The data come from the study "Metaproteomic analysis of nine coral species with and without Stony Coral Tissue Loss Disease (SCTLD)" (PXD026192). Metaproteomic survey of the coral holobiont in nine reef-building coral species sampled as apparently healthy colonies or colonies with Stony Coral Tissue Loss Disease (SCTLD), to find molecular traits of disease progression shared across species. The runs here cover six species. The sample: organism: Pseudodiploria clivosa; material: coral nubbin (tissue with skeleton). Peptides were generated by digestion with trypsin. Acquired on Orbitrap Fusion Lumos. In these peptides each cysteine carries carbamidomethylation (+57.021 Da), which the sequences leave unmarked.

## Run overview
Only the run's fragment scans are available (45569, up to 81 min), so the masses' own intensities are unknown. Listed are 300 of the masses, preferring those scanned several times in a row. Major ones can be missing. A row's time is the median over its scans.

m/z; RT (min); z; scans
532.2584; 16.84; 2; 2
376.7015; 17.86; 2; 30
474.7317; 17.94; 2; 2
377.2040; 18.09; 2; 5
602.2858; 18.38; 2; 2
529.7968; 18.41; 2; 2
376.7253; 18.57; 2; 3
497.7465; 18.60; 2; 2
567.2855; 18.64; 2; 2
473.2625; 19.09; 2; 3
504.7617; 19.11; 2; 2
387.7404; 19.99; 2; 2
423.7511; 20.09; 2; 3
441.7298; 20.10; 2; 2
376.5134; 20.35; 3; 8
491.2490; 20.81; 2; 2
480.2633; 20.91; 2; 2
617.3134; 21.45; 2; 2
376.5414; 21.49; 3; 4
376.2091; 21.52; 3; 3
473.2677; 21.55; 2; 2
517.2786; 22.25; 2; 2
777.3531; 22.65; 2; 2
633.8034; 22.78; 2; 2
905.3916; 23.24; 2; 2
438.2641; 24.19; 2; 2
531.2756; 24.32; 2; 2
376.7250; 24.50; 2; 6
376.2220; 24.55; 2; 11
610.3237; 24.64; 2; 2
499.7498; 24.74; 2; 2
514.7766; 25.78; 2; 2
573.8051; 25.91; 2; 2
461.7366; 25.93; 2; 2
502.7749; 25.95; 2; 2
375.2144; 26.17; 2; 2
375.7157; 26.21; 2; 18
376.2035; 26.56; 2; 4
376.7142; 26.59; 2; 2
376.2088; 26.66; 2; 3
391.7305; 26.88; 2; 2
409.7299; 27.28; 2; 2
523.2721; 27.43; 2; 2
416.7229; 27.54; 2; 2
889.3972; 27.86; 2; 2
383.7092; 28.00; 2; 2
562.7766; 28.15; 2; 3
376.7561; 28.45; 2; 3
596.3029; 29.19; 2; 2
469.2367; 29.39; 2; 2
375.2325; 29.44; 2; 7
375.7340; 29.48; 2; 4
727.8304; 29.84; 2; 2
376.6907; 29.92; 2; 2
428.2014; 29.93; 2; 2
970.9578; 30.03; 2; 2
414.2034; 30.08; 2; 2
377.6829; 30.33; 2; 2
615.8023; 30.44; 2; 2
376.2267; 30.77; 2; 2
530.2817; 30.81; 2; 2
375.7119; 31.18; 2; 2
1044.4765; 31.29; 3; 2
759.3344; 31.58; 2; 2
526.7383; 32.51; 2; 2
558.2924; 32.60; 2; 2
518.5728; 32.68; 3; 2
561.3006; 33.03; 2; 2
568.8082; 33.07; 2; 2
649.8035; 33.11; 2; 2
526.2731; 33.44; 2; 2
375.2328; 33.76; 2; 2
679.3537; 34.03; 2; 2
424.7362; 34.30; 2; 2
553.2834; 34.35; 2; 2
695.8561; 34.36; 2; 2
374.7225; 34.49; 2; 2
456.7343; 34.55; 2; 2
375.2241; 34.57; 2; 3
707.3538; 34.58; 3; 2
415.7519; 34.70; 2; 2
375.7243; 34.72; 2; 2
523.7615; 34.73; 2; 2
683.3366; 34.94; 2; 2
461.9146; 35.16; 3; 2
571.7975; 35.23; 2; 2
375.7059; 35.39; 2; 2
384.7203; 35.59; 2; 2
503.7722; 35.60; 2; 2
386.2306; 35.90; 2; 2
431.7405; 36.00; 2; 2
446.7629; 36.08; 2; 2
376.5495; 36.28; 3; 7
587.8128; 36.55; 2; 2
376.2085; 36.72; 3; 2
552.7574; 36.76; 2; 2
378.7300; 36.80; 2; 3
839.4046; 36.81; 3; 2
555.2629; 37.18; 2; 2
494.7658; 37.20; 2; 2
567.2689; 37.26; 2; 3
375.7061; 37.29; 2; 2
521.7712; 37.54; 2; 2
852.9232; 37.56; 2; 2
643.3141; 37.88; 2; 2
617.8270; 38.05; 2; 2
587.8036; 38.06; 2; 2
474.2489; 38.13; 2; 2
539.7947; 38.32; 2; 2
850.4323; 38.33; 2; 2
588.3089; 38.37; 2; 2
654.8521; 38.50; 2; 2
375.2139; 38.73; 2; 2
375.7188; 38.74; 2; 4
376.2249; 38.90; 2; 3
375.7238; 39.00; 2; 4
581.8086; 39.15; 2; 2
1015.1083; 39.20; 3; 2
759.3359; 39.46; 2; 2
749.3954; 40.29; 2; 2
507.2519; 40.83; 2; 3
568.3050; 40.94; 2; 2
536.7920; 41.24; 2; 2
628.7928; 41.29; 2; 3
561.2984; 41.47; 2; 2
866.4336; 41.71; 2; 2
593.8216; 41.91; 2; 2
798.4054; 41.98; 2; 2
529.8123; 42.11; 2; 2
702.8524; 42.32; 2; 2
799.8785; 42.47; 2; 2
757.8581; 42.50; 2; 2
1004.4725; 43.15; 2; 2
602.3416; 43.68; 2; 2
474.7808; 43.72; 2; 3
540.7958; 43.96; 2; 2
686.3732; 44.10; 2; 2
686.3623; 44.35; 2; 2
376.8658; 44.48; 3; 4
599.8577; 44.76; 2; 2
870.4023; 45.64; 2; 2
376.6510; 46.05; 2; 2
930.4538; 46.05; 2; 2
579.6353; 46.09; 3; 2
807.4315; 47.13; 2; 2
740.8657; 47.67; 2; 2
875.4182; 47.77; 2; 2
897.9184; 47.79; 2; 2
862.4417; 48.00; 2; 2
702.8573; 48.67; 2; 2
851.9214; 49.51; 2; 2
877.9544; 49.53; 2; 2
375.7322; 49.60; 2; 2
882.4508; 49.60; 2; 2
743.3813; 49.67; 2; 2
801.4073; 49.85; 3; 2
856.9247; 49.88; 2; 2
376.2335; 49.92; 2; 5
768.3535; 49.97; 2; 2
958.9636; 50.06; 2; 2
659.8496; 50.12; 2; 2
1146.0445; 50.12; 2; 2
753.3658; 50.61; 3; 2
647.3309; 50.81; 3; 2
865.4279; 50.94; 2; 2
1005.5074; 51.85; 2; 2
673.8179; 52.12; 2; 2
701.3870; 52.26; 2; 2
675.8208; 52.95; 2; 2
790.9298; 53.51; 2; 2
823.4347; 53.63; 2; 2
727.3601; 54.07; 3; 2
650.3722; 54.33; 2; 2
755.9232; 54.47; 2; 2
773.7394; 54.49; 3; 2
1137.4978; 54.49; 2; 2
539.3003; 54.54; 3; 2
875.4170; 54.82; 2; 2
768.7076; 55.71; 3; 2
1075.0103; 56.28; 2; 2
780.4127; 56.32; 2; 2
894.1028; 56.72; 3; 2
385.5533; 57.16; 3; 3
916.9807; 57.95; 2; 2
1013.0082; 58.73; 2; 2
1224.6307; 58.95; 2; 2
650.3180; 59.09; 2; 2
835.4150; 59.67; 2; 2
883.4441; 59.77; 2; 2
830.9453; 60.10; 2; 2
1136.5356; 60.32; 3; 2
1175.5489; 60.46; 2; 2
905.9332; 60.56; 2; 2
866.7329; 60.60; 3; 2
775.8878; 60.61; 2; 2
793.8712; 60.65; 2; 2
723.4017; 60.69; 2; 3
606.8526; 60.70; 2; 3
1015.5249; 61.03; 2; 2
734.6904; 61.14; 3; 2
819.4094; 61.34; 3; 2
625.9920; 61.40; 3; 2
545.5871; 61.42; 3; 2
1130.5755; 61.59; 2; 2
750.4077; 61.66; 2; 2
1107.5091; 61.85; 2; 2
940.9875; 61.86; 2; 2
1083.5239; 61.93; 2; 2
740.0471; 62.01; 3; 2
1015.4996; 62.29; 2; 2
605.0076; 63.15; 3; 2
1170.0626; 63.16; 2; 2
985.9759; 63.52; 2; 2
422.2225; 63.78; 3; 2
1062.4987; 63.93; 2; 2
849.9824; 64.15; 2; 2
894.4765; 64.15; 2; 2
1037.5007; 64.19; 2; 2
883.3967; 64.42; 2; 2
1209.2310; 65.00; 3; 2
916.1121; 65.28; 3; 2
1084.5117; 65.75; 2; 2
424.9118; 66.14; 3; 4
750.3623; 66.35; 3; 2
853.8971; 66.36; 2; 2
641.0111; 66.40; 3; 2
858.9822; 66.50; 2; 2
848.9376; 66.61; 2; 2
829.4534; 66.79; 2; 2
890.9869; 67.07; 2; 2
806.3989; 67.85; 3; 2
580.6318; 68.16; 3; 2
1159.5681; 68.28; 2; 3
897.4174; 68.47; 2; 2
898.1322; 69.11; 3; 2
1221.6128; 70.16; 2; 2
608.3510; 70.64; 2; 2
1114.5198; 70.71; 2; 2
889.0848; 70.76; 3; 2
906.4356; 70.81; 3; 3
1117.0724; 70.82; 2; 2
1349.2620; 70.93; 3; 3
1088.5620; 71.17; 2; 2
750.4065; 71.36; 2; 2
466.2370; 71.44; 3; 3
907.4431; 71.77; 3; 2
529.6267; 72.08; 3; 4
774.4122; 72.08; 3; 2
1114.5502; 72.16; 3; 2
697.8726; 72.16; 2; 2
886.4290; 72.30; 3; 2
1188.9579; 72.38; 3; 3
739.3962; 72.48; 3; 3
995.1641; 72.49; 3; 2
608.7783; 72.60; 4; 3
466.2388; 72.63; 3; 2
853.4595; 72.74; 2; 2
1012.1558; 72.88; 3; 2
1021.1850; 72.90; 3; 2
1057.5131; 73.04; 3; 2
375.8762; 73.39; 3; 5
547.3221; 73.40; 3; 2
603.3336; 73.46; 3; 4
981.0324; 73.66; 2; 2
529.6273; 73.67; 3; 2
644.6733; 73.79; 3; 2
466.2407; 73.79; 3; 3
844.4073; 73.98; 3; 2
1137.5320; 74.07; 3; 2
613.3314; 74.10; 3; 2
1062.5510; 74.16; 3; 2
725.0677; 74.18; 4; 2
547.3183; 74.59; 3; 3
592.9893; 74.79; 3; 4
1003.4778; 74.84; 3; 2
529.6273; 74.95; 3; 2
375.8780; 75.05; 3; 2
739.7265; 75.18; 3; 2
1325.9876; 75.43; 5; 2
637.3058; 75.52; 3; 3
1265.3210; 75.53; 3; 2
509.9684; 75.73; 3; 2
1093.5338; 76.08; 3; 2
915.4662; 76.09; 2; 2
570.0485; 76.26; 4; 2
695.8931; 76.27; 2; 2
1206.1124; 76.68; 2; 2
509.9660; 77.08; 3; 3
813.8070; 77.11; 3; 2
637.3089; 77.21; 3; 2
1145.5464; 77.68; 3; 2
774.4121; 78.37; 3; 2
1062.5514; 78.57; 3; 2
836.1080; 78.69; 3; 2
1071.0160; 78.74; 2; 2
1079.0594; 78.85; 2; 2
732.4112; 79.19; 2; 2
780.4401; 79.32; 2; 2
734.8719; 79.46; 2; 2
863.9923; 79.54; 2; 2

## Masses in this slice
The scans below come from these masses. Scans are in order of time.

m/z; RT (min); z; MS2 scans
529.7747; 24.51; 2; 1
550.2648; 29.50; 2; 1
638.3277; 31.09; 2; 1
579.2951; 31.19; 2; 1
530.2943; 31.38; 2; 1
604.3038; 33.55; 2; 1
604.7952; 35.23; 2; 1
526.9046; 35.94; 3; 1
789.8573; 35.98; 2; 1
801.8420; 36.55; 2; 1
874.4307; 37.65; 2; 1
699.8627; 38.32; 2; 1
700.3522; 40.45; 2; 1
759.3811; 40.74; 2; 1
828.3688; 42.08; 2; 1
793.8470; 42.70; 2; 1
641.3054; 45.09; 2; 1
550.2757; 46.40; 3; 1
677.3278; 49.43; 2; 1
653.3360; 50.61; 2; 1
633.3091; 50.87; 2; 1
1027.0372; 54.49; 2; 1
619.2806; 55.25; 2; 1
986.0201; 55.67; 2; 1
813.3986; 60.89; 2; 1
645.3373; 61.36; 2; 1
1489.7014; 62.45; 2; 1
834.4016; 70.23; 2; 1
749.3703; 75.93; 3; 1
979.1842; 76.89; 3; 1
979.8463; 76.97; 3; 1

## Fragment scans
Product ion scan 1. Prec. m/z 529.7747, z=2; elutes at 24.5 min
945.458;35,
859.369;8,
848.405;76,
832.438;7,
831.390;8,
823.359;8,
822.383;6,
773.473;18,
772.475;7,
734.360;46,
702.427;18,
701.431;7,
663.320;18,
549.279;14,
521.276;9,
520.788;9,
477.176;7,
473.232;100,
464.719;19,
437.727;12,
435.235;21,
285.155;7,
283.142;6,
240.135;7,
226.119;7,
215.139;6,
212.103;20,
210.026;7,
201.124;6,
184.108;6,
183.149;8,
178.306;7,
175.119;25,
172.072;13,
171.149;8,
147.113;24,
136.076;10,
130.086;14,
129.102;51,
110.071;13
Assignments:
| m/z | ion |
|---|---|
| 473.232 | y8 2+ |
| 848.405 | y7 |
| 734.360 | y6 |
| 945.458 | y8 |
| 175.119 | y1 |
| 435.235 | y3 |
| 212.103 | int PN |
| 464.719 | y8-NH3 2+ |
| 663.320 | y5 |
| 549.279 | y4 |
| 136.076 | immonium Y |
| 183.149 | a2 |
| 184.108 | int PN-CO |
| 283.142 | int PNA |
Suggested sequence: IPNANNPYR
Conf.: very high

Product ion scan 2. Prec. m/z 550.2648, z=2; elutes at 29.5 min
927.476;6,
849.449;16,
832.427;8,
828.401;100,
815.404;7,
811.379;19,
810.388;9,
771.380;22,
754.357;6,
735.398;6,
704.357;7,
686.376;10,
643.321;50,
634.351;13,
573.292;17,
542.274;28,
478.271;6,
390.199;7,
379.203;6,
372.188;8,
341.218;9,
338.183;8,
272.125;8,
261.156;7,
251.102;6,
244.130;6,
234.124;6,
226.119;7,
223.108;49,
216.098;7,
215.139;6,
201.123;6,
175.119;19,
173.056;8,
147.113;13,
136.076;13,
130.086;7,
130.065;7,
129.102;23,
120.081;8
Assignments:
| m/z | ion |
|---|---|
| 828.401 | y7 |
| 643.321 | y5 |
| 542.274 | y4 |
| 771.380 | y6 |
| 811.379 | y7-NH3 |
| 175.119 | y1 |
| 136.076 | immonium Y |
| 810.388 | y7-H2O |
| 272.125 | b3 |
| 173.056 | b2 |
| 338.183 | y2 |
| 120.081 | immonium F |
| 244.130 | a3 |
| 754.357 | y6-NH3 |
| 927.476 | y8 |
Suggested sequence: GN(+0.98)VGQTGFYR
Conf.: very high

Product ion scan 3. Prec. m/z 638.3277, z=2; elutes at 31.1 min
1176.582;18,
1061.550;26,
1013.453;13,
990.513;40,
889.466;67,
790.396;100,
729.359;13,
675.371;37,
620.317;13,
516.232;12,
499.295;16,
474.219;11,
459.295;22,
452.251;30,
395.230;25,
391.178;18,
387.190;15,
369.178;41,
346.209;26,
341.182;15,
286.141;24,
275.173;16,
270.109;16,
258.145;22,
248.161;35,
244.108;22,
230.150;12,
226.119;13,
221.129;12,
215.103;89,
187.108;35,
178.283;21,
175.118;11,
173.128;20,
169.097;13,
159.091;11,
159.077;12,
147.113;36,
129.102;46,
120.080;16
Assignments:
| m/z | ion |
|---|---|
| 790.396 | y7 |
| 215.103 | b2 |
| 889.466 | y8 |
| 129.102 | y1-H2O |
| 369.178 | b4-H2O |
| 990.513 | y9 |
| 147.113 | y1 |
| 187.108 | a2 |
| 1061.550 | y10 |
| 346.209 | y3 |
| 286.141 | b3 |
| 459.295 | y4 |
| 258.145 | a3 |
| 1176.582 | y11 |
| 275.173 | y2 |
| 387.190 | b4 |
Suggested sequence: VDATVESDIAQK
Conf.: very high

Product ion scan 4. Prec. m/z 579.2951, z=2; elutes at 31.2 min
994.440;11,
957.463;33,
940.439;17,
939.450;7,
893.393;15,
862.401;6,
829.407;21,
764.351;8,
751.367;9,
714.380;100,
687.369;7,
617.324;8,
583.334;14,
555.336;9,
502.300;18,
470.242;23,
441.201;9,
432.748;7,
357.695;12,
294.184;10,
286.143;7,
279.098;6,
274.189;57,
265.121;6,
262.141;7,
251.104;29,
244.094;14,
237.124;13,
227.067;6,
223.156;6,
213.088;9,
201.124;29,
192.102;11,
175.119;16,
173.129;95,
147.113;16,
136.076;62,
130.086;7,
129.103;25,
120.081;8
Assignments:
| m/z | ion |
|---|---|
| 714.380 | y6 |
| 173.129 | a2 |
| 274.189 | y2 |
| 957.463 | y8 |
| 201.124 | b2 |
| 829.407 | y7 |
| 502.300 | y4 |
| 940.439 | y8-NH3 |
| 175.119 | y1 |
| 244.094 | int QD |
| 357.695 | y6 2+ |
| 441.201 | int DPDL |
| 751.367 | b7-H2O |
| 213.088 | int DP |
| 617.324 | y5 |
| 939.450 | y8-H2O |
Suggested sequence: TVQDPDLN(+0.98)VR
Conf.: very high

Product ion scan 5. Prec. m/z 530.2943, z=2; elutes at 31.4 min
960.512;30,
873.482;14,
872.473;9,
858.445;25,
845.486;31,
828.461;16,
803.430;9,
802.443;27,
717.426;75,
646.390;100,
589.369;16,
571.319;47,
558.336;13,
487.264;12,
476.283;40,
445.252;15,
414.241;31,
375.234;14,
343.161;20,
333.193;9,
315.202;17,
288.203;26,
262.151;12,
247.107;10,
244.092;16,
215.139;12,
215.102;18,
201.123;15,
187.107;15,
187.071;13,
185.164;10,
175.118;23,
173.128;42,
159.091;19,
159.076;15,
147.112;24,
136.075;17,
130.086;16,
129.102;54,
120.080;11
Assignments:
| m/z | ion |
|---|---|
| 646.390 | y6 |
| 717.426 | y7 |
| 173.128 | int LS-CO |
| 476.283 | y4 |
| 414.241 | y8-H2O 2+ |
| 845.486 | y8 |
| 960.512 | y9 |
| 175.118 | y1 |
| 343.161 | b3 |
| 215.102 | b2 |
| 244.092 | int DQ |
| 828.461 | y8-NH3 |
| 589.369 | y5 |
| 201.123 | int LS |
| 187.107 | a2 |
| 375.234 | y3 |
| 262.151 | y2 |
| 215.139 | int LT |
Suggested sequence: VDQAGLTLSR
Conf.: very high

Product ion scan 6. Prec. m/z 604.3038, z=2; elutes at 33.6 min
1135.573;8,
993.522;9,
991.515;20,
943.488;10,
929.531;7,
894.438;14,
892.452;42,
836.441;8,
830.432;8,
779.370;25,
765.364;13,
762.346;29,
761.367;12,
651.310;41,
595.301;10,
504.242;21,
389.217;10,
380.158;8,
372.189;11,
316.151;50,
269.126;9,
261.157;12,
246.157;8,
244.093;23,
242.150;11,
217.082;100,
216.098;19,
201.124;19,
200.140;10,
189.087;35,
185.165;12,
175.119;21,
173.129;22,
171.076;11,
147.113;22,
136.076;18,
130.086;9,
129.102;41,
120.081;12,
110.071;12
Assignments:
| m/z | ion |
|---|---|
| 217.082 | b2 |
| 316.151 | b3 |
| 892.452 | y7 |
| 651.310 | y5 |
| 129.102 | y1-H2O |
| 189.087 | a2 |
| 762.346 | y6-NH3 |
| 779.370 | y6 |
| 244.093 | int DQ |
| 147.113 | y1 |
| 504.242 | y4 |
| 991.515 | y8 |
| 216.098 | int DQ-CO |
| 261.157 | y2 |
| 120.081 | immonium F |
| 242.150 | int LQ |
| 372.189 | y3-NH3 |
| 389.217 | y3 |
| 595.301 | p-H2O 2+ |
| 130.086 | y1-NH3 |
Suggested sequence: SEVLQFDQNK
Conf.: very high

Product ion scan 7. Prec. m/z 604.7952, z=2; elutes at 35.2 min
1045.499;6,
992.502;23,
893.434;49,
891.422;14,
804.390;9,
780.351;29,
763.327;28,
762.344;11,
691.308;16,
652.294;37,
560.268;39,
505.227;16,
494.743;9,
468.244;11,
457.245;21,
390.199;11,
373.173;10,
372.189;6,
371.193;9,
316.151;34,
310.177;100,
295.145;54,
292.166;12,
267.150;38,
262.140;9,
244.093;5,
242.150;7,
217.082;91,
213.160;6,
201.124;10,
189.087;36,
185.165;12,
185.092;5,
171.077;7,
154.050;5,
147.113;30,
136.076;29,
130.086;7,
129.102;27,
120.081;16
Against scan 6, this peptide measures about 0.98 Da heavier. The peaks in common include that scan's b2, b3 and y1. Moved by the same mass: scan 6's y2 to 262.140, y3 to 390.199, y4 to 505.227, y5 to 652.294, y6 to 780.351.
Assignments:
| m/z | ion |
|---|---|
| 217.082 | b2 |
| 893.434 | y7 |
| 652.294 | y5 |
| 189.087 | a2 |
| 316.151 | b3 |
| 147.113 | y1 |
| 780.351 | y6 |
| 763.327 | y6-NH3 |
| 129.102 | y1-H2O |
| 992.502 | y8 |
| 120.081 | immonium F |
| 505.227 | y4 |
| 185.165 | int VL-CO |
| 762.344 | y6-H2O |
| 390.199 | y3 |
| 373.173 | y3-NH3 |
| 262.140 | y2 |
| 242.150 | int LQ |
| 130.086 | y1-NH3 |
| 213.160 | int VL |
| 372.189 | y3-H2O |
| 244.093 | int DQ |
Suggested sequence: SEVLQFDQN(+0.98)K
Conf.: very high

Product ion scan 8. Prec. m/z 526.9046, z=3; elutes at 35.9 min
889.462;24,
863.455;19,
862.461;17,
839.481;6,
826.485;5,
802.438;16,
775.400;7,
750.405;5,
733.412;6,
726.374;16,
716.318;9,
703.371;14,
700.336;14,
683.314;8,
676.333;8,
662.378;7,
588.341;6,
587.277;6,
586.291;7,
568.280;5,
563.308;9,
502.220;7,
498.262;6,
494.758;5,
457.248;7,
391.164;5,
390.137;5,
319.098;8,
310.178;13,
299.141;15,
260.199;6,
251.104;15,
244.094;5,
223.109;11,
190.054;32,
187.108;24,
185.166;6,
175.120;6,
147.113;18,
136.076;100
Assignments: none made
Suggested sequence: not identified

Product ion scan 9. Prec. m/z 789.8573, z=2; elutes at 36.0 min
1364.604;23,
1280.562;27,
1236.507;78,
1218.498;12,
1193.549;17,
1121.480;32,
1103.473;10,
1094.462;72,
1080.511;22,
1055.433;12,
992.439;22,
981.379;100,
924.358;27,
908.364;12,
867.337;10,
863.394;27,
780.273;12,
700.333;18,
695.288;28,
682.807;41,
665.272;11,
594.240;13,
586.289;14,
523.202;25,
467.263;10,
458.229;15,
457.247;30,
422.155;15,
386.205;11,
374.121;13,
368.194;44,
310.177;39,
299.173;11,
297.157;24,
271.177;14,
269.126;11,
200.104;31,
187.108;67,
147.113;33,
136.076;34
Assignments: none made
Suggested sequence: no confident match

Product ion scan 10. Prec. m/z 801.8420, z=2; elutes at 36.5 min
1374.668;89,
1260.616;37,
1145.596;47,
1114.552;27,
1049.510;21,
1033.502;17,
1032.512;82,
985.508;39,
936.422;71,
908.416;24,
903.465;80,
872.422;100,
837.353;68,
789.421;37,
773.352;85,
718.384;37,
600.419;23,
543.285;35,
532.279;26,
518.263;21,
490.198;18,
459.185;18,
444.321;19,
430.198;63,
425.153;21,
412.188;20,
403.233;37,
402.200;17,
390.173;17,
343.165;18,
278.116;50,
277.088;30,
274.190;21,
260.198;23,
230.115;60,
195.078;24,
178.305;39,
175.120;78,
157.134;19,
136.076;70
Assignments:
| m/z | ion |
|---|---|
| 872.422 | y8-CH4SO |
| 773.352 | y13 2+ |
| 175.120 | y1 |
| 936.422 | y8 |
| 136.076 | immonium Y |
| 837.353 | y7 |
| 278.116 | b3 |
| 985.508 | y9-CH4SO |
| 403.233 | y3 |
| 1114.552 | y10-CH4SO |
| 1049.510 | y9 |
| 274.190 | y2 |
| 518.263 | y4 |
| 425.153 | b4 |
| 490.198 | b5-CH4SO |
| 390.173 | int M(+15.99)EI |
Suggested sequence: GGYM(+15.99)EIVGM(+15.99)DDEVR
Conf.: very high

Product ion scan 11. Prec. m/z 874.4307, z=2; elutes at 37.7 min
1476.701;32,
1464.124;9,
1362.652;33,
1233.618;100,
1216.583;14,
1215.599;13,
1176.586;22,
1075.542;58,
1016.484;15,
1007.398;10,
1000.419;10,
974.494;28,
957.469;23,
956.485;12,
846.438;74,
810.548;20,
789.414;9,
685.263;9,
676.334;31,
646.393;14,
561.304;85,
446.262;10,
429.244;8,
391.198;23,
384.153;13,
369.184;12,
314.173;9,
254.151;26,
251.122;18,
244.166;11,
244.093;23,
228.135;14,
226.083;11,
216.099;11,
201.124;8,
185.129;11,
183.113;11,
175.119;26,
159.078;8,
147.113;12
Assignments:
| m/z | ion |
|---|---|
| 1233.618 | y12 |
| 561.304 | y5 |
| 846.438 | y8 |
| 1075.542 | y10 |
| 1362.652 | y13 |
| 676.334 | y6 |
| 974.494 | y9 |
| 175.119 | y1 |
| 244.093 | int GEG |
| 391.198 | y3 |
| 957.469 | y9-NH3 |
| 1176.586 | y11 |
| 1216.583 | y12-NH3 |
| 1215.599 | y12-H2O |
| 956.485 | y9-H2O |
| 226.083 | int GEG-H2O |
| 183.113 | int TV-H2O |
| 789.414 | y7 |
| 159.078 | int GT |
| 201.124 | int TV |
Suggested sequence: AGTVGEGTTQGLDGLSER
Conf.: high

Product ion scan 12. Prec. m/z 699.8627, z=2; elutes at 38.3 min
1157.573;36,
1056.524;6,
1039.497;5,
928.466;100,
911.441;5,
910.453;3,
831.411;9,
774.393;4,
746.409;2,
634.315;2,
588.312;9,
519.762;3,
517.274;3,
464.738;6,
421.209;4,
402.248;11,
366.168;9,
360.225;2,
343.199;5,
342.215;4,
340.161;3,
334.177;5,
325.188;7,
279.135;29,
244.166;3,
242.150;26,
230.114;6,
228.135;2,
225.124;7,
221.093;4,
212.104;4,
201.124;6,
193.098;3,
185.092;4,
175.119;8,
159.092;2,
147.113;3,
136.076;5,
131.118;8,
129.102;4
Assignments:
| m/z | ion |
|---|---|
| 928.466 | y8 |
| 1157.573 | y10 |
| 242.150 | b2 |
| 402.248 | y3 |
| 831.411 | y7 |
| 588.312 | y5 |
| 175.119 | y1 |
| 325.188 | b3-H2O |
| 225.124 | b2-NH3 |
| 1056.524 | y9 |
| 230.114 | int QT |
| 464.738 | y8 2+ |
| 343.199 | b3 |
| 911.441 | y8-NH3 |
| 1039.497 | y9-NH3 |
| 212.104 | int QT-H2O |
| 774.393 | y6 |
| 517.274 | y4 |
| 634.315 | y11-H2O 2+ |
| 228.135 | int NL |
| 159.092 | immonium W |
Suggested sequence: IQTQPGWAN(+0.98)NLR
Conf.: very high

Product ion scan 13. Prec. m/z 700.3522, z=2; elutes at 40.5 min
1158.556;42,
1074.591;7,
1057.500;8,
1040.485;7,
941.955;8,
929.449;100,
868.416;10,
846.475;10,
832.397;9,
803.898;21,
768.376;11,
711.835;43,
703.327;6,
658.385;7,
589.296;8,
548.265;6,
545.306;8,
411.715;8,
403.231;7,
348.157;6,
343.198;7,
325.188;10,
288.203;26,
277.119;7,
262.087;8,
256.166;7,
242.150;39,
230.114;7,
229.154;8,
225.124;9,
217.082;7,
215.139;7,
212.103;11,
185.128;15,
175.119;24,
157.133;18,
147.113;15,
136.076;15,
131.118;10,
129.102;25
Against scan 12, the neutral mass is about 0.98 Da heavier. Shared peaks include scan 12's b2, b3 and y1. Shifted by that mass: scan 12's y3 to 403.231, y5 to 589.296, y7 to 832.397, y8 to 929.449, y9 to 1057.500.
Assignments:
| m/z | ion |
|---|---|
| 929.449 | y8 |
| 1158.556 | y10 |
| 242.150 | b2 |
| 288.203 | y2 |
| 175.119 | y1 |
| 212.103 | int QT-H2O |
| 325.188 | b3-H2O |
| 225.124 | b2-NH3 |
| 832.397 | y7 |
| 589.296 | y5 |
| 1057.500 | y9 |
| 1040.485 | y9-NH3 |
| 343.198 | b3 |
| 403.231 | y3 |
| 230.114 | int QT |
Suggested sequence: IQTQPGWAN(+0.98)N(+0.98)LR
Conf.: very high

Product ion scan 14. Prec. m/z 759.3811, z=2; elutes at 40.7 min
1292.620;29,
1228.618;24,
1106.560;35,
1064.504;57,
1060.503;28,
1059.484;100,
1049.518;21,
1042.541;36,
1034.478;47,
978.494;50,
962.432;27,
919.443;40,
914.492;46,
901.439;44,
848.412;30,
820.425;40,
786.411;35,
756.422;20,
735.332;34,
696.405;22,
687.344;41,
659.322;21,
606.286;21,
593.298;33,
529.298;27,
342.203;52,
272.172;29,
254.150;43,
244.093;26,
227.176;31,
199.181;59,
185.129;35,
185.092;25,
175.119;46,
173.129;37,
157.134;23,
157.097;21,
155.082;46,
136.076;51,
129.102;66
Assignments:
| m/z | ion |
|---|---|
| 1034.478 | y9 |
| 175.119 | y1 |
| 901.439 | y8-H2O |
| 919.443 | y8 |
| 185.129 | b2 |
| 735.332 | y6 |
| 848.412 | y7 |
| 157.134 | a2 |
| 606.286 | y5 |
Suggested sequence: IAADLDAIESDQTR
Conf.: very high

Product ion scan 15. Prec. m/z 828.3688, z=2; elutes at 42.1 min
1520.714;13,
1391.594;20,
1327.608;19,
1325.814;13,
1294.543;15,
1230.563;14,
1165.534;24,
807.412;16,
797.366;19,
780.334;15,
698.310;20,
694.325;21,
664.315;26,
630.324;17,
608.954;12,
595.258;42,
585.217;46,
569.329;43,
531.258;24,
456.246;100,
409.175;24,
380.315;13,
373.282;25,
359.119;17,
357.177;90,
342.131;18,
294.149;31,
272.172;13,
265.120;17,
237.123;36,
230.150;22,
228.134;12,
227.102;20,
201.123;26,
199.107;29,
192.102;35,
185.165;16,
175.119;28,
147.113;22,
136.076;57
Assignments:
| m/z | ion |
|---|---|
| 456.246 | int NEIV |
| 357.177 | int NEI |
| 136.076 | immonium Y |
| 585.217 | int PEDNE |
| 595.258 | y4 |
| 237.123 | a2 |
| 294.149 | y2 |
| 531.258 | y4-CH4SO |
| 1165.534 | y9 |
| 409.175 | y3 |
| 147.113 | y1 |
| 230.150 | y2-CH4SO |
| 694.325 | y5 |
| 1391.594 | y11 |
| 342.131 | int PED |
| 630.324 | y5-CH4SO |
| 265.120 | b2 |
| 359.119 | int EDN |
| 807.412 | y6 |
| 1294.543 | y10 |
| 1230.563 | y10-CH4SO |
Suggested sequence: YTPEDNEIVWN(+0.98)M(+15.99)K
Conf.: very high

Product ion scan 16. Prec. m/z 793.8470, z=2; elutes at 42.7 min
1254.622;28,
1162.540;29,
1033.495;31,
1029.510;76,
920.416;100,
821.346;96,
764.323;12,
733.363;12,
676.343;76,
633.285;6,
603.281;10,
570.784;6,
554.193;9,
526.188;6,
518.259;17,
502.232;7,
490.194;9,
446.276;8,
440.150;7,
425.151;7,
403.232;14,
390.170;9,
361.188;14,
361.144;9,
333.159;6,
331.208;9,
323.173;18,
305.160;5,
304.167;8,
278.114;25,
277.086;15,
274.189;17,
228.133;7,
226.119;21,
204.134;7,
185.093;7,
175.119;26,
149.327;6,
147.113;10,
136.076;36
Against scan 10, the neutral mass is about 15.99 Da lighter. Shared peaks include that scan's b3, b4, y1, y2, y3 and y4. Shifted by that mass: that scan's y7 to 821.346, y8 to 920.416.
Assignments:
| m/z | ion |
|---|---|
| 920.416 | y8 |
| 821.346 | y7 |
| 136.076 | immonium Y |
| 1033.495 | y9 |
| 1162.540 | y10 |
| 175.119 | y1 |
| 278.114 | b3 |
| 518.259 | y4 |
| 274.189 | y2 |
| 277.086 | int M(+15.99)E |
| 403.232 | y3 |
| 764.323 | y6 |
| 603.281 | b6-CH4SO |
| 390.170 | int M(+15.99)EI |
| 490.194 | b5-CH4SO |
| 554.193 | b5 |
| 425.151 | b4 |
| 440.150 | int YM(+15.99)E |
| 633.285 | y5 |
Suggested sequence: GGYM(+15.99)EIVGMDDEVR
Conf.: very high

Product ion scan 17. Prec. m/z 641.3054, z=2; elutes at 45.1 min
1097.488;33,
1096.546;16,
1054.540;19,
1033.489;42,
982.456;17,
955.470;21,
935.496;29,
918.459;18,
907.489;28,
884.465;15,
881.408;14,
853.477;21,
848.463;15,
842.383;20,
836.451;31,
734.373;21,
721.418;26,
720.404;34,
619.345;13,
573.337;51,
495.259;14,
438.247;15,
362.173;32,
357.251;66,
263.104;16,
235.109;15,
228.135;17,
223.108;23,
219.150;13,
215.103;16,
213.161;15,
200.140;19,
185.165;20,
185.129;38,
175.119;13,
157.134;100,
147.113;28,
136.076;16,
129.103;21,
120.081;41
Assignments:
| m/z | ion |
|---|---|
| 157.134 | a2 |
| 357.251 | y3 |
| 1033.489 | y9-CH4SO |
| 120.081 | immonium F |
| 185.129 | b2 |
| 1097.488 | y9 |
| 147.113 | y1 |
| 734.373 | y6 |
| 129.103 | y1-H2O |
| 918.459 | y8-CH4SO |
| 982.456 | y8 |
| 881.408 | y7 |
| 619.345 | y5 |
Suggested sequence: ALDTM(+15.99)N(+0.98)FDPIK
Conf.: very high

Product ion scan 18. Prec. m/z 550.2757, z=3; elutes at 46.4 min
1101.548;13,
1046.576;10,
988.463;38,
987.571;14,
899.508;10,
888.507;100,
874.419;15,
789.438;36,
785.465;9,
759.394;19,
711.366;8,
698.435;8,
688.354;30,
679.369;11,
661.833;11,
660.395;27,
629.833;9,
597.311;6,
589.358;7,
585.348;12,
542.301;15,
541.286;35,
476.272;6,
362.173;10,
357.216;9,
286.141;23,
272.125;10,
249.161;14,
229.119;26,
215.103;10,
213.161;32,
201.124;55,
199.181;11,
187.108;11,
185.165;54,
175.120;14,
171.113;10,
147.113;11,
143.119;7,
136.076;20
Assignments: none made
Suggested sequence: unknown

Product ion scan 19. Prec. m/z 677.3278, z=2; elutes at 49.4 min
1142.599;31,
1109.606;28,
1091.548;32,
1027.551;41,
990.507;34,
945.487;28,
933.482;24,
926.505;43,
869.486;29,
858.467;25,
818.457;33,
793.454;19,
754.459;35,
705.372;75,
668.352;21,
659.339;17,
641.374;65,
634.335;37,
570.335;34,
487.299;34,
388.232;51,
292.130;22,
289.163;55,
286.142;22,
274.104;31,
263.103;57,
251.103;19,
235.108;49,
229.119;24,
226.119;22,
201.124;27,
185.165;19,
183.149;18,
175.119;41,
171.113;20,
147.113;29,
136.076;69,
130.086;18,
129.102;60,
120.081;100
Assignments:
| m/z | ion |
|---|---|
| 120.081 | immonium F |
| 705.372 | y7 |
| 641.374 | y7-CH4SO |
| 263.103 | b2 |
| 289.163 | y3 |
| 388.232 | y4 |
| 235.108 | a2 |
| 926.505 | y10-CH4SO |
| 1027.551 | y11-CH4SO |
| 175.119 | y1 |
| 634.335 | y6 |
| 754.459 | y8-CH4SO |
| 990.507 | y10 |
| 570.335 | y6-CH4SO |
| 487.299 | y5 |
| 818.457 | y8 |
| 1091.548 | y11 |
| 274.104 | int DTG |
| 869.486 | y9-CH4SO |
| 201.124 | int N(+0.98)L-CO |
| 933.482 | y9 |
| 229.119 | int N(+0.98)L |
| 286.142 | int GN(+0.98)L |
Suggested sequence: FDTGN(+0.98)LAM(+15.99)VVGGR
Conf.: very high

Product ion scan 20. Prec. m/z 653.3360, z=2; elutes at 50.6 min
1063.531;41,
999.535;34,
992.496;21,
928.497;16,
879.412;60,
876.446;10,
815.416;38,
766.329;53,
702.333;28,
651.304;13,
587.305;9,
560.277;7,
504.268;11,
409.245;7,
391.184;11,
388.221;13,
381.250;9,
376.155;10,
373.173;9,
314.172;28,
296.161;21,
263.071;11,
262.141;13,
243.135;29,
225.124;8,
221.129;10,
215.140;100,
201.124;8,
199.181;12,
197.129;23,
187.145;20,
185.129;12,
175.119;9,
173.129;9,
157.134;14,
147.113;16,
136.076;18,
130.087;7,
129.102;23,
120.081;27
Assignments:
| m/z | ion |
|---|---|
| 215.140 | a2 |
| 879.412 | y7 |
| 766.329 | y6 |
| 1063.531 | y9 |
| 815.416 | y7-CH4SO |
| 999.535 | y9-CH4SO |
| 243.135 | b2 |
| 314.172 | b3 |
| 702.333 | y6-CH4SO |
| 129.102 | y1-H2O |
| 296.161 | b3-H2O |
| 992.496 | y8 |
| 928.497 | y8-CH4SO |
| 147.113 | y1 |
| 157.134 | int LA-CO |
| 651.304 | y5 |
| 262.141 | y2 |
| 185.129 | int LA |
| 263.071 | int DM(+15.99) |
| 391.184 | y3 |
| 504.268 | y4 |
| 376.155 | int IDM(+15.99) |
| 587.305 | y5-CH4SO |
| 373.173 | y3-H2O |
| 225.124 | b2-H2O |
| 130.087 | y1-NH3 |
| 409.245 | b4-H2O |
Suggested sequence: ELALIDM(+15.99)IEDK
Conf.: very high

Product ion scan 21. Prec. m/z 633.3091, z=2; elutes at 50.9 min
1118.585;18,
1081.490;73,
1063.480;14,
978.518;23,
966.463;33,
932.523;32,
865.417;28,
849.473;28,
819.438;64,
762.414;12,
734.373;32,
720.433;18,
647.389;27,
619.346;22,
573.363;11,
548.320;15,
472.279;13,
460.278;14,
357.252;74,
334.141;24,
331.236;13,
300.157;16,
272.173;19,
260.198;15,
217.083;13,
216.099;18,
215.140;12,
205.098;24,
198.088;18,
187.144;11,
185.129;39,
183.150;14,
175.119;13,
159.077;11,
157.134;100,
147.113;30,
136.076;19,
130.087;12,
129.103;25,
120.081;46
Relative to scan 17, this peptide measures about 15.99 Da lighter. Recurring here: scan 17's b2, y1, y3, y5 and y6. Shifted by that mass: that scan's y7 to 865.417, y8 to 966.463, y9 to 1081.490.
Assignments:
| m/z | ion |
|---|---|
| 157.134 | a2 |
| 357.252 | y3 |
| 1081.490 | y9 |
| 120.081 | immonium F |
| 185.129 | b2 |
| 966.463 | y8 |
| 734.373 | y6 |
| 147.113 | y1 |
| 865.417 | y7 |
| 129.103 | y1-H2O |
| 619.346 | y5 |
| 300.157 | b3 |
| 260.198 | y2 |
| 1063.480 | y9-H2O |
| 472.279 | y4 |
| 217.083 | int DT |
| 130.087 | y1-NH3 |
Suggested sequence: ALDTMN(+0.98)FDPIK
Conf.: very high

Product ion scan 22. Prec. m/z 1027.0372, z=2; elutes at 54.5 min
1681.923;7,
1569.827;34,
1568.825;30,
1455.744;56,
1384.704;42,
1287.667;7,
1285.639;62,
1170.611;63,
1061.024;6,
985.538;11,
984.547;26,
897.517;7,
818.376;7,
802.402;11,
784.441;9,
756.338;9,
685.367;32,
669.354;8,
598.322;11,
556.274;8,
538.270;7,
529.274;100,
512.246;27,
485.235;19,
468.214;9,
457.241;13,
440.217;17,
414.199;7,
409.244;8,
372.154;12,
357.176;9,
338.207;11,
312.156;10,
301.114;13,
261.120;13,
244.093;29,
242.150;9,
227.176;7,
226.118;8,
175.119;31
Assignments:
| m/z | ion |
|---|---|
| 529.274 | y4 |
| 1170.611 | y11 |
| 1285.639 | y12 |
| 1455.744 | y14 |
| 1384.704 | y13 |
| 1569.827 | y15 isotope |
| 685.367 | y6 |
| 175.119 | y1 |
| 1568.825 | y15 |
| 244.093 | b3 |
| 512.246 | y4-NH3 |
| 984.547 | y9 |
| 485.235 | b5 |
| 457.241 | a5 |
| 301.114 | int GDQ |
| 372.154 | b4 |
| 598.322 | b6 |
| 357.176 | int DQL |
| 784.441 | y7 |
| 242.150 | int QL |
| 468.214 | b5-NH3 |
| 226.118 | int PQ |
| 669.354 | b7 |
| 897.517 | y8 |
| 1681.923 | y16 |
| 227.176 | int LL |
| 414.199 | int GDQL |
Suggested sequence: AGDQLLAVN(+0.98)GESLVGVPQER
Conf.: very high

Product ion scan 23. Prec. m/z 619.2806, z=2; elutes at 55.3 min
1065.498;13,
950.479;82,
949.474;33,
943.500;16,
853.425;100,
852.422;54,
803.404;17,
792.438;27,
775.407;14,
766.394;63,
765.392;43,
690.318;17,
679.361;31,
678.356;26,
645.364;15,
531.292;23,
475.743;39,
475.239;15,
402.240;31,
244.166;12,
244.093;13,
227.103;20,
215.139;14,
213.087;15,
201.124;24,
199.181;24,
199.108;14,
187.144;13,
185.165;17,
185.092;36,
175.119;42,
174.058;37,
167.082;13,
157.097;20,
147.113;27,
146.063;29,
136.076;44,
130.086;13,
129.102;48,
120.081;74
Assignments:
| m/z | ion |
|---|---|
| 120.081 | immonium F |
| 852.422 | y7 |
| 765.392 | y6 |
| 175.119 | y1 |
| 174.058 | b1 |
| 949.474 | y8 |
| 402.240 | y3 |
| 146.063 | a1 |
| 678.356 | y5 |
| 531.292 | y4 |
| 475.239 | y8 2+ |
Suggested sequence: (+42.01)-MDPSSFENIR
Conf.: very high

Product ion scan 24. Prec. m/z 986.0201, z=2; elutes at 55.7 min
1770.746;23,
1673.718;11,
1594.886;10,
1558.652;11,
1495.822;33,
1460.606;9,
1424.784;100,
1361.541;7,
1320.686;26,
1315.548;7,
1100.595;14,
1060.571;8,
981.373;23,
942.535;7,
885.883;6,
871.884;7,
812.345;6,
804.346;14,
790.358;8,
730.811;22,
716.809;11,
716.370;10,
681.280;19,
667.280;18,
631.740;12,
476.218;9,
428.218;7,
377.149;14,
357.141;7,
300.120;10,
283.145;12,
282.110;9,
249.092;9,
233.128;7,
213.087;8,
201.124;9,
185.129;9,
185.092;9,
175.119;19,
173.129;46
Assignments:
| m/z | ion |
|---|---|
| 1424.784 | y14 |
| 1495.822 | y15 |
| 175.119 | y1 |
| 1100.595 | y11 |
| 1594.886 | y16 |
| 716.370 | y7 |
| 942.535 | y9 |
Suggested sequence: MN(+0.98)QVAPNLSALIGEQVGAR selected as M+2
Conf.: moderate
Competing matches: MNQVAPNLSALIGEQVGAR selected as M+3 - very low; MNQ(+0.98)VAPNLSALIGEQVGAR selected as M+2 - very low
Deamidation and a 13C precursor both add about 1 Da.

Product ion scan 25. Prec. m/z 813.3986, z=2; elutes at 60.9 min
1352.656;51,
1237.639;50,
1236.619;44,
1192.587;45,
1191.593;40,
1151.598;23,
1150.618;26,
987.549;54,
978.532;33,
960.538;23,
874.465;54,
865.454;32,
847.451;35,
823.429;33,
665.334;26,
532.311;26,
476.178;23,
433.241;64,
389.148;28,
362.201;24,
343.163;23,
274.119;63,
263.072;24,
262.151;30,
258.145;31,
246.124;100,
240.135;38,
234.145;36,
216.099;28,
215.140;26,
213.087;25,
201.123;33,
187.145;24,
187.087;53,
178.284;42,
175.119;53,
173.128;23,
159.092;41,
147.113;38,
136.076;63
Assignments:
| m/z | ion |
|---|---|
| 246.124 | a2 |
| 136.076 | immonium Y |
| 274.119 | b2 |
| 874.465 | y8 |
| 987.549 | y9 |
| 1352.656 | y12 |
| 1237.639 | y11 |
| 159.092 | immonium W |
| 147.113 | y1 |
| 234.145 | y2 |
| 216.099 | int QS |
| 389.148 | b3 |
| 1150.618 | y10 |
| 532.311 | y5 |
| 362.201 | y3 |
| 343.163 | int LDN |
| 476.178 | b4 |
Suggested sequence: SWDSYLDNLIGQSK
Conf.: very high

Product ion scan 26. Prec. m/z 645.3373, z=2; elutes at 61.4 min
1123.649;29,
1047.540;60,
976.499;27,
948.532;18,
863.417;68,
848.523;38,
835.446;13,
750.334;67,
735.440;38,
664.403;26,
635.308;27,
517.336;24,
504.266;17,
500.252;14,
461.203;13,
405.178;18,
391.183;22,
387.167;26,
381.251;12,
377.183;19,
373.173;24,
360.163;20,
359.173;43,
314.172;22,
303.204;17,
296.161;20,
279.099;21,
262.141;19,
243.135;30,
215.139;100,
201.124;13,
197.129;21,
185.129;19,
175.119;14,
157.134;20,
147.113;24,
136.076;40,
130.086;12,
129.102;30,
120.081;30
Relative to scan 20, this peptide measures about 16.00 Da lighter. The peaks in common include that scan's b2, b3, y1, y2, y3 and y4. Moved by the same mass: scan 20's y5 to 635.308, y6 to 750.334, y7 to 863.417, y8 to 976.499, y9 to 1047.540.
Assignments:
| m/z | ion |
|---|---|
| 215.139 | a2 |
| 863.417 | y7 |
| 750.334 | y6 |
| 1047.540 | y9 |
| 243.135 | b2 |
| 129.102 | y1-H2O |
| 635.308 | y5 |
| 976.499 | y8 |
| 373.173 | y3-H2O |
| 147.113 | y1 |
| 314.172 | b3 |
| 391.183 | y3 |
| 296.161 | b3-H2O |
| 157.134 | int LA-CO |
| 262.141 | y2 |
| 185.129 | int LA |
| 504.266 | y4 |
| 130.086 | y1-NH3 |
Suggested sequence: ELALIDMIEDK
Conf.: very high

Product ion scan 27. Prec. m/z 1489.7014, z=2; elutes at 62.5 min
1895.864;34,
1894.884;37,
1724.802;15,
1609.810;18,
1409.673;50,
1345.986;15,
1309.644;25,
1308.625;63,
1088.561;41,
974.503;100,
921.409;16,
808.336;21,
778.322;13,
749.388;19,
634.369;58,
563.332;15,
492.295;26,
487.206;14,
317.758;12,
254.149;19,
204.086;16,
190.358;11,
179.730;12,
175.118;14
Assignments:
| m/z | ion |
|---|---|
| 974.503 | y9 |
| 1308.625 | y12 |
| 634.369 | y6 |
| 1409.673 | y13 |
| 1088.561 | y10 |
| 492.295 | y4 |
| 808.336 | b7 |
| 254.149 | b3-H2O |
| 749.388 | y7 |
| 921.409 | b8 |
| 563.332 | y5 |
| 487.206 | int N(+0.98)EEL |
| 175.118 | y1 |
Suggested sequence: ASLYN(+0.98)EELVSMDTITGYNPQDAAGFIR selected as M+2
Conf.: high

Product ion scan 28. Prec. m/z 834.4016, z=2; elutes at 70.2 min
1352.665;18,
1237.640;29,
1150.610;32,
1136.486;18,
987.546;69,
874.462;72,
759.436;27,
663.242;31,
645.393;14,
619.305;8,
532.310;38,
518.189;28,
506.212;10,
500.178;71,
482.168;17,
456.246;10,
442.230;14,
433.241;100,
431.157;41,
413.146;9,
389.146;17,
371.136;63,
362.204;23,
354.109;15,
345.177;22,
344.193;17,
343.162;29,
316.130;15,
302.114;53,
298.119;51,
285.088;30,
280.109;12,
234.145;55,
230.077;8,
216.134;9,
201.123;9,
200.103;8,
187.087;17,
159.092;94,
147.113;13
Against scan 25, the neutral mass is about 42.01 Da heavier. Shared peaks include that scan's y2, y3, y5, y8, y9, y10, y11 and y12. Shifted by that mass: scan 25's b2 to 316.130, b3 to 431.157, b4 to 518.189.
Assignments:
| m/z | ion |
|---|---|
| 159.092 | immonium W |
| 874.462 | y8 |
| 500.178 | b4-H2O |
| 987.546 | y9 |
| 371.136 | int WDS-H2O |
| 234.145 | y2 |
| 302.114 | int WD |
| 298.119 | b2-H2O |
| 431.157 | b3 |
| 532.310 | y5 |
| 1150.610 | y10 |
| 663.242 | b5-H2O |
| 343.162 | int LDN |
| 1237.640 | y11 |
| 518.189 | b4 |
| 759.436 | y7 |
| 362.204 | y3 |
| 345.177 | y3-NH3 |
| 1352.665 | y12 |
| 1136.486 | b9 |
| 389.146 | int WDS |
| 344.193 | y3-H2O |
| 316.130 | b2 |
| 645.393 | y6 |
| 147.113 | y1 |
| 456.246 | int LDNL |
| 216.134 | y2-H2O |
| 413.146 | b3-H2O |
| 230.077 | int DN |
Suggested sequence: (+42.01)-SWDSYLDNLIGQSK
Conf.: very high

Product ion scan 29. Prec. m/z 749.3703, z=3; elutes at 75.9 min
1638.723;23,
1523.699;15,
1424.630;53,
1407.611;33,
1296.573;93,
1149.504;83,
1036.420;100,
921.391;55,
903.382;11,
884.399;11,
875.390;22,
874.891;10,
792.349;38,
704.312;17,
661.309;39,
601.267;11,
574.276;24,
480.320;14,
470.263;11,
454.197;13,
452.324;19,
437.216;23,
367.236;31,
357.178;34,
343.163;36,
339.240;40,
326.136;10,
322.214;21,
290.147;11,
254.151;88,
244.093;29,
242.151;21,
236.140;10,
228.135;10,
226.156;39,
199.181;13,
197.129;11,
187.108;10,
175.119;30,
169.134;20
Assignments: none made
Suggested sequence: unknown

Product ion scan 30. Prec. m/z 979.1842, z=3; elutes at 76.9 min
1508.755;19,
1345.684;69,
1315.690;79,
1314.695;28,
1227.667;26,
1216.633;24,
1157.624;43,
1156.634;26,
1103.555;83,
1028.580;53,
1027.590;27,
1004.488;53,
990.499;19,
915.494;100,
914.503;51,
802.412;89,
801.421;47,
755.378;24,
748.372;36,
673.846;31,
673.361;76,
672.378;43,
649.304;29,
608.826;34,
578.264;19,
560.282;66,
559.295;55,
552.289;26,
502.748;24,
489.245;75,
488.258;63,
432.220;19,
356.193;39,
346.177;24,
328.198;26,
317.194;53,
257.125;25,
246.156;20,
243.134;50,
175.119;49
Assignments:
| m/z | ion |
|---|---|
| 1103.555 | b12 |
| 1345.684 | b14 |
| 488.258 | y5 |
| 559.295 | y6 |
| 317.194 | y3 |
| 1004.488 | b11 |
| 914.503 | y9 |
| 175.119 | y1 |
| 801.421 | y8 |
| 672.378 | y7 |
| 356.193 | b5 |
| 649.304 | int PVYM(+15.99)AA |
| 1314.695 | y13 |
| 328.198 | a5 |
| 257.125 | int NAA |
| 1216.633 | b13 |
| 246.156 | y2 |
| 578.264 | int PVYM(+15.99)A |
| 1508.755 | b15 |
Suggested sequence: VGAGAPVYM(+15.99)AAVLEYLTAEVLELAGNAAR
Conf.: very high

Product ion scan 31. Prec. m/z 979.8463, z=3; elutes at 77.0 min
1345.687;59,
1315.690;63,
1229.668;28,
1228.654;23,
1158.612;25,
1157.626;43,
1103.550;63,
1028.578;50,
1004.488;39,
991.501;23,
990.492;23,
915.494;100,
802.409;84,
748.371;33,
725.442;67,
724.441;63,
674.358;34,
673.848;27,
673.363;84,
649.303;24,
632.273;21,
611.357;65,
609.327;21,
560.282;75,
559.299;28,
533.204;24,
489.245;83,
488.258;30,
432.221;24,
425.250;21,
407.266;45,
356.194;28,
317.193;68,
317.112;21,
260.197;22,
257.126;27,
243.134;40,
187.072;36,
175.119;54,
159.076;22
Assignments:
| m/z | ion |
|---|---|
| 915.494 | y9 |
| 673.363 | y7 |
| 802.409 | y8 |
| 489.245 | y5 |
| 560.282 | y6 |
| 317.193 | y3 |
| 1103.550 | b12 |
| 1315.690 | y13 |
| 1345.687 | b14 |
| 175.119 | y1 |
| 243.134 | int LE |
| 1004.488 | b11 |
| 187.072 | int N(+0.98)A |
| 356.194 | b5 |
| 257.126 | int GAGA |
| 649.303 | int PVYM(+15.99)AA |
| 432.221 | y4 |
| 159.076 | int N(+0.98)A-CO |
Suggested sequence: VGAGAPVYM(+15.99)AAVLEYLTAEVLELAGN(+0.98)AAR selected as M+1
Conf.: high

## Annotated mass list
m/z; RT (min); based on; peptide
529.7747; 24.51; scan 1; IPNANNPYR
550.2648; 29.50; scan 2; GN(+0.98)VGQTGFYR
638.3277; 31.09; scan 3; VDATVESDIAQK
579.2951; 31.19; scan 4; TVQDPDLN(+0.98)VR
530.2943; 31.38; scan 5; VDQAGLTLSR
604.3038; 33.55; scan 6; SEVLQFDQNK
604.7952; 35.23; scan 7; SEVLQFDQN(+0.98)K
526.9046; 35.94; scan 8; unassigned
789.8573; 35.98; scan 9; unassigned
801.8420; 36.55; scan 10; GGYM(+15.99)EIVGM(+15.99)DDEVR
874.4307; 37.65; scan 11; AGTVGEGTTQGLDGLSER
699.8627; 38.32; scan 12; IQTQPGWAN(+0.98)NLR
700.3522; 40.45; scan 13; IQTQPGWAN(+0.98)N(+0.98)LR
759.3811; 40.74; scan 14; IAADLDAIESDQTR
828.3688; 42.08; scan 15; YTPEDNEIVWN(+0.98)M(+15.99)K
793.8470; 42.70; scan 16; GGYM(+15.99)EIVGMDDEVR
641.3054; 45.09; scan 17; ALDTM(+15.99)N(+0.98)FDPIK
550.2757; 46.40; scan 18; unassigned
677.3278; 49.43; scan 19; FDTGN(+0.98)LAM(+15.99)VVGGR
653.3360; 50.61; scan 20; ELALIDM(+15.99)IEDK
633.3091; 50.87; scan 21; ALDTMN(+0.98)FDPIK
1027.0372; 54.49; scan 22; AGDQLLAVN(+0.98)GESLVGVPQER
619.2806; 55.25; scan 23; (+42.01)-MDPSSFENIR
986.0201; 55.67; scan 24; MN(+0.98)QVAPNLSALIGEQVGAR selected as M+2 (uncertain)
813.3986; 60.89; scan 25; SWDSYLDNLIGQSK
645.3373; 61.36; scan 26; ELALIDMIEDK
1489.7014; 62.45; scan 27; ASLYN(+0.98)EELVSMDTITGYNPQDAAGFIR selected as M+2
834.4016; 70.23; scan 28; (+42.01)-SWDSYLDNLIGQSK
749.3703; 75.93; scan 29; unassigned
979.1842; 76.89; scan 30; VGAGAPVYM(+15.99)AAVLEYLTAEVLELAGNAAR
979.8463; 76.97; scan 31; VGAGAPVYM(+15.99)AAVLEYLTAEVLELAGN(+0.98)AAR selected as M+1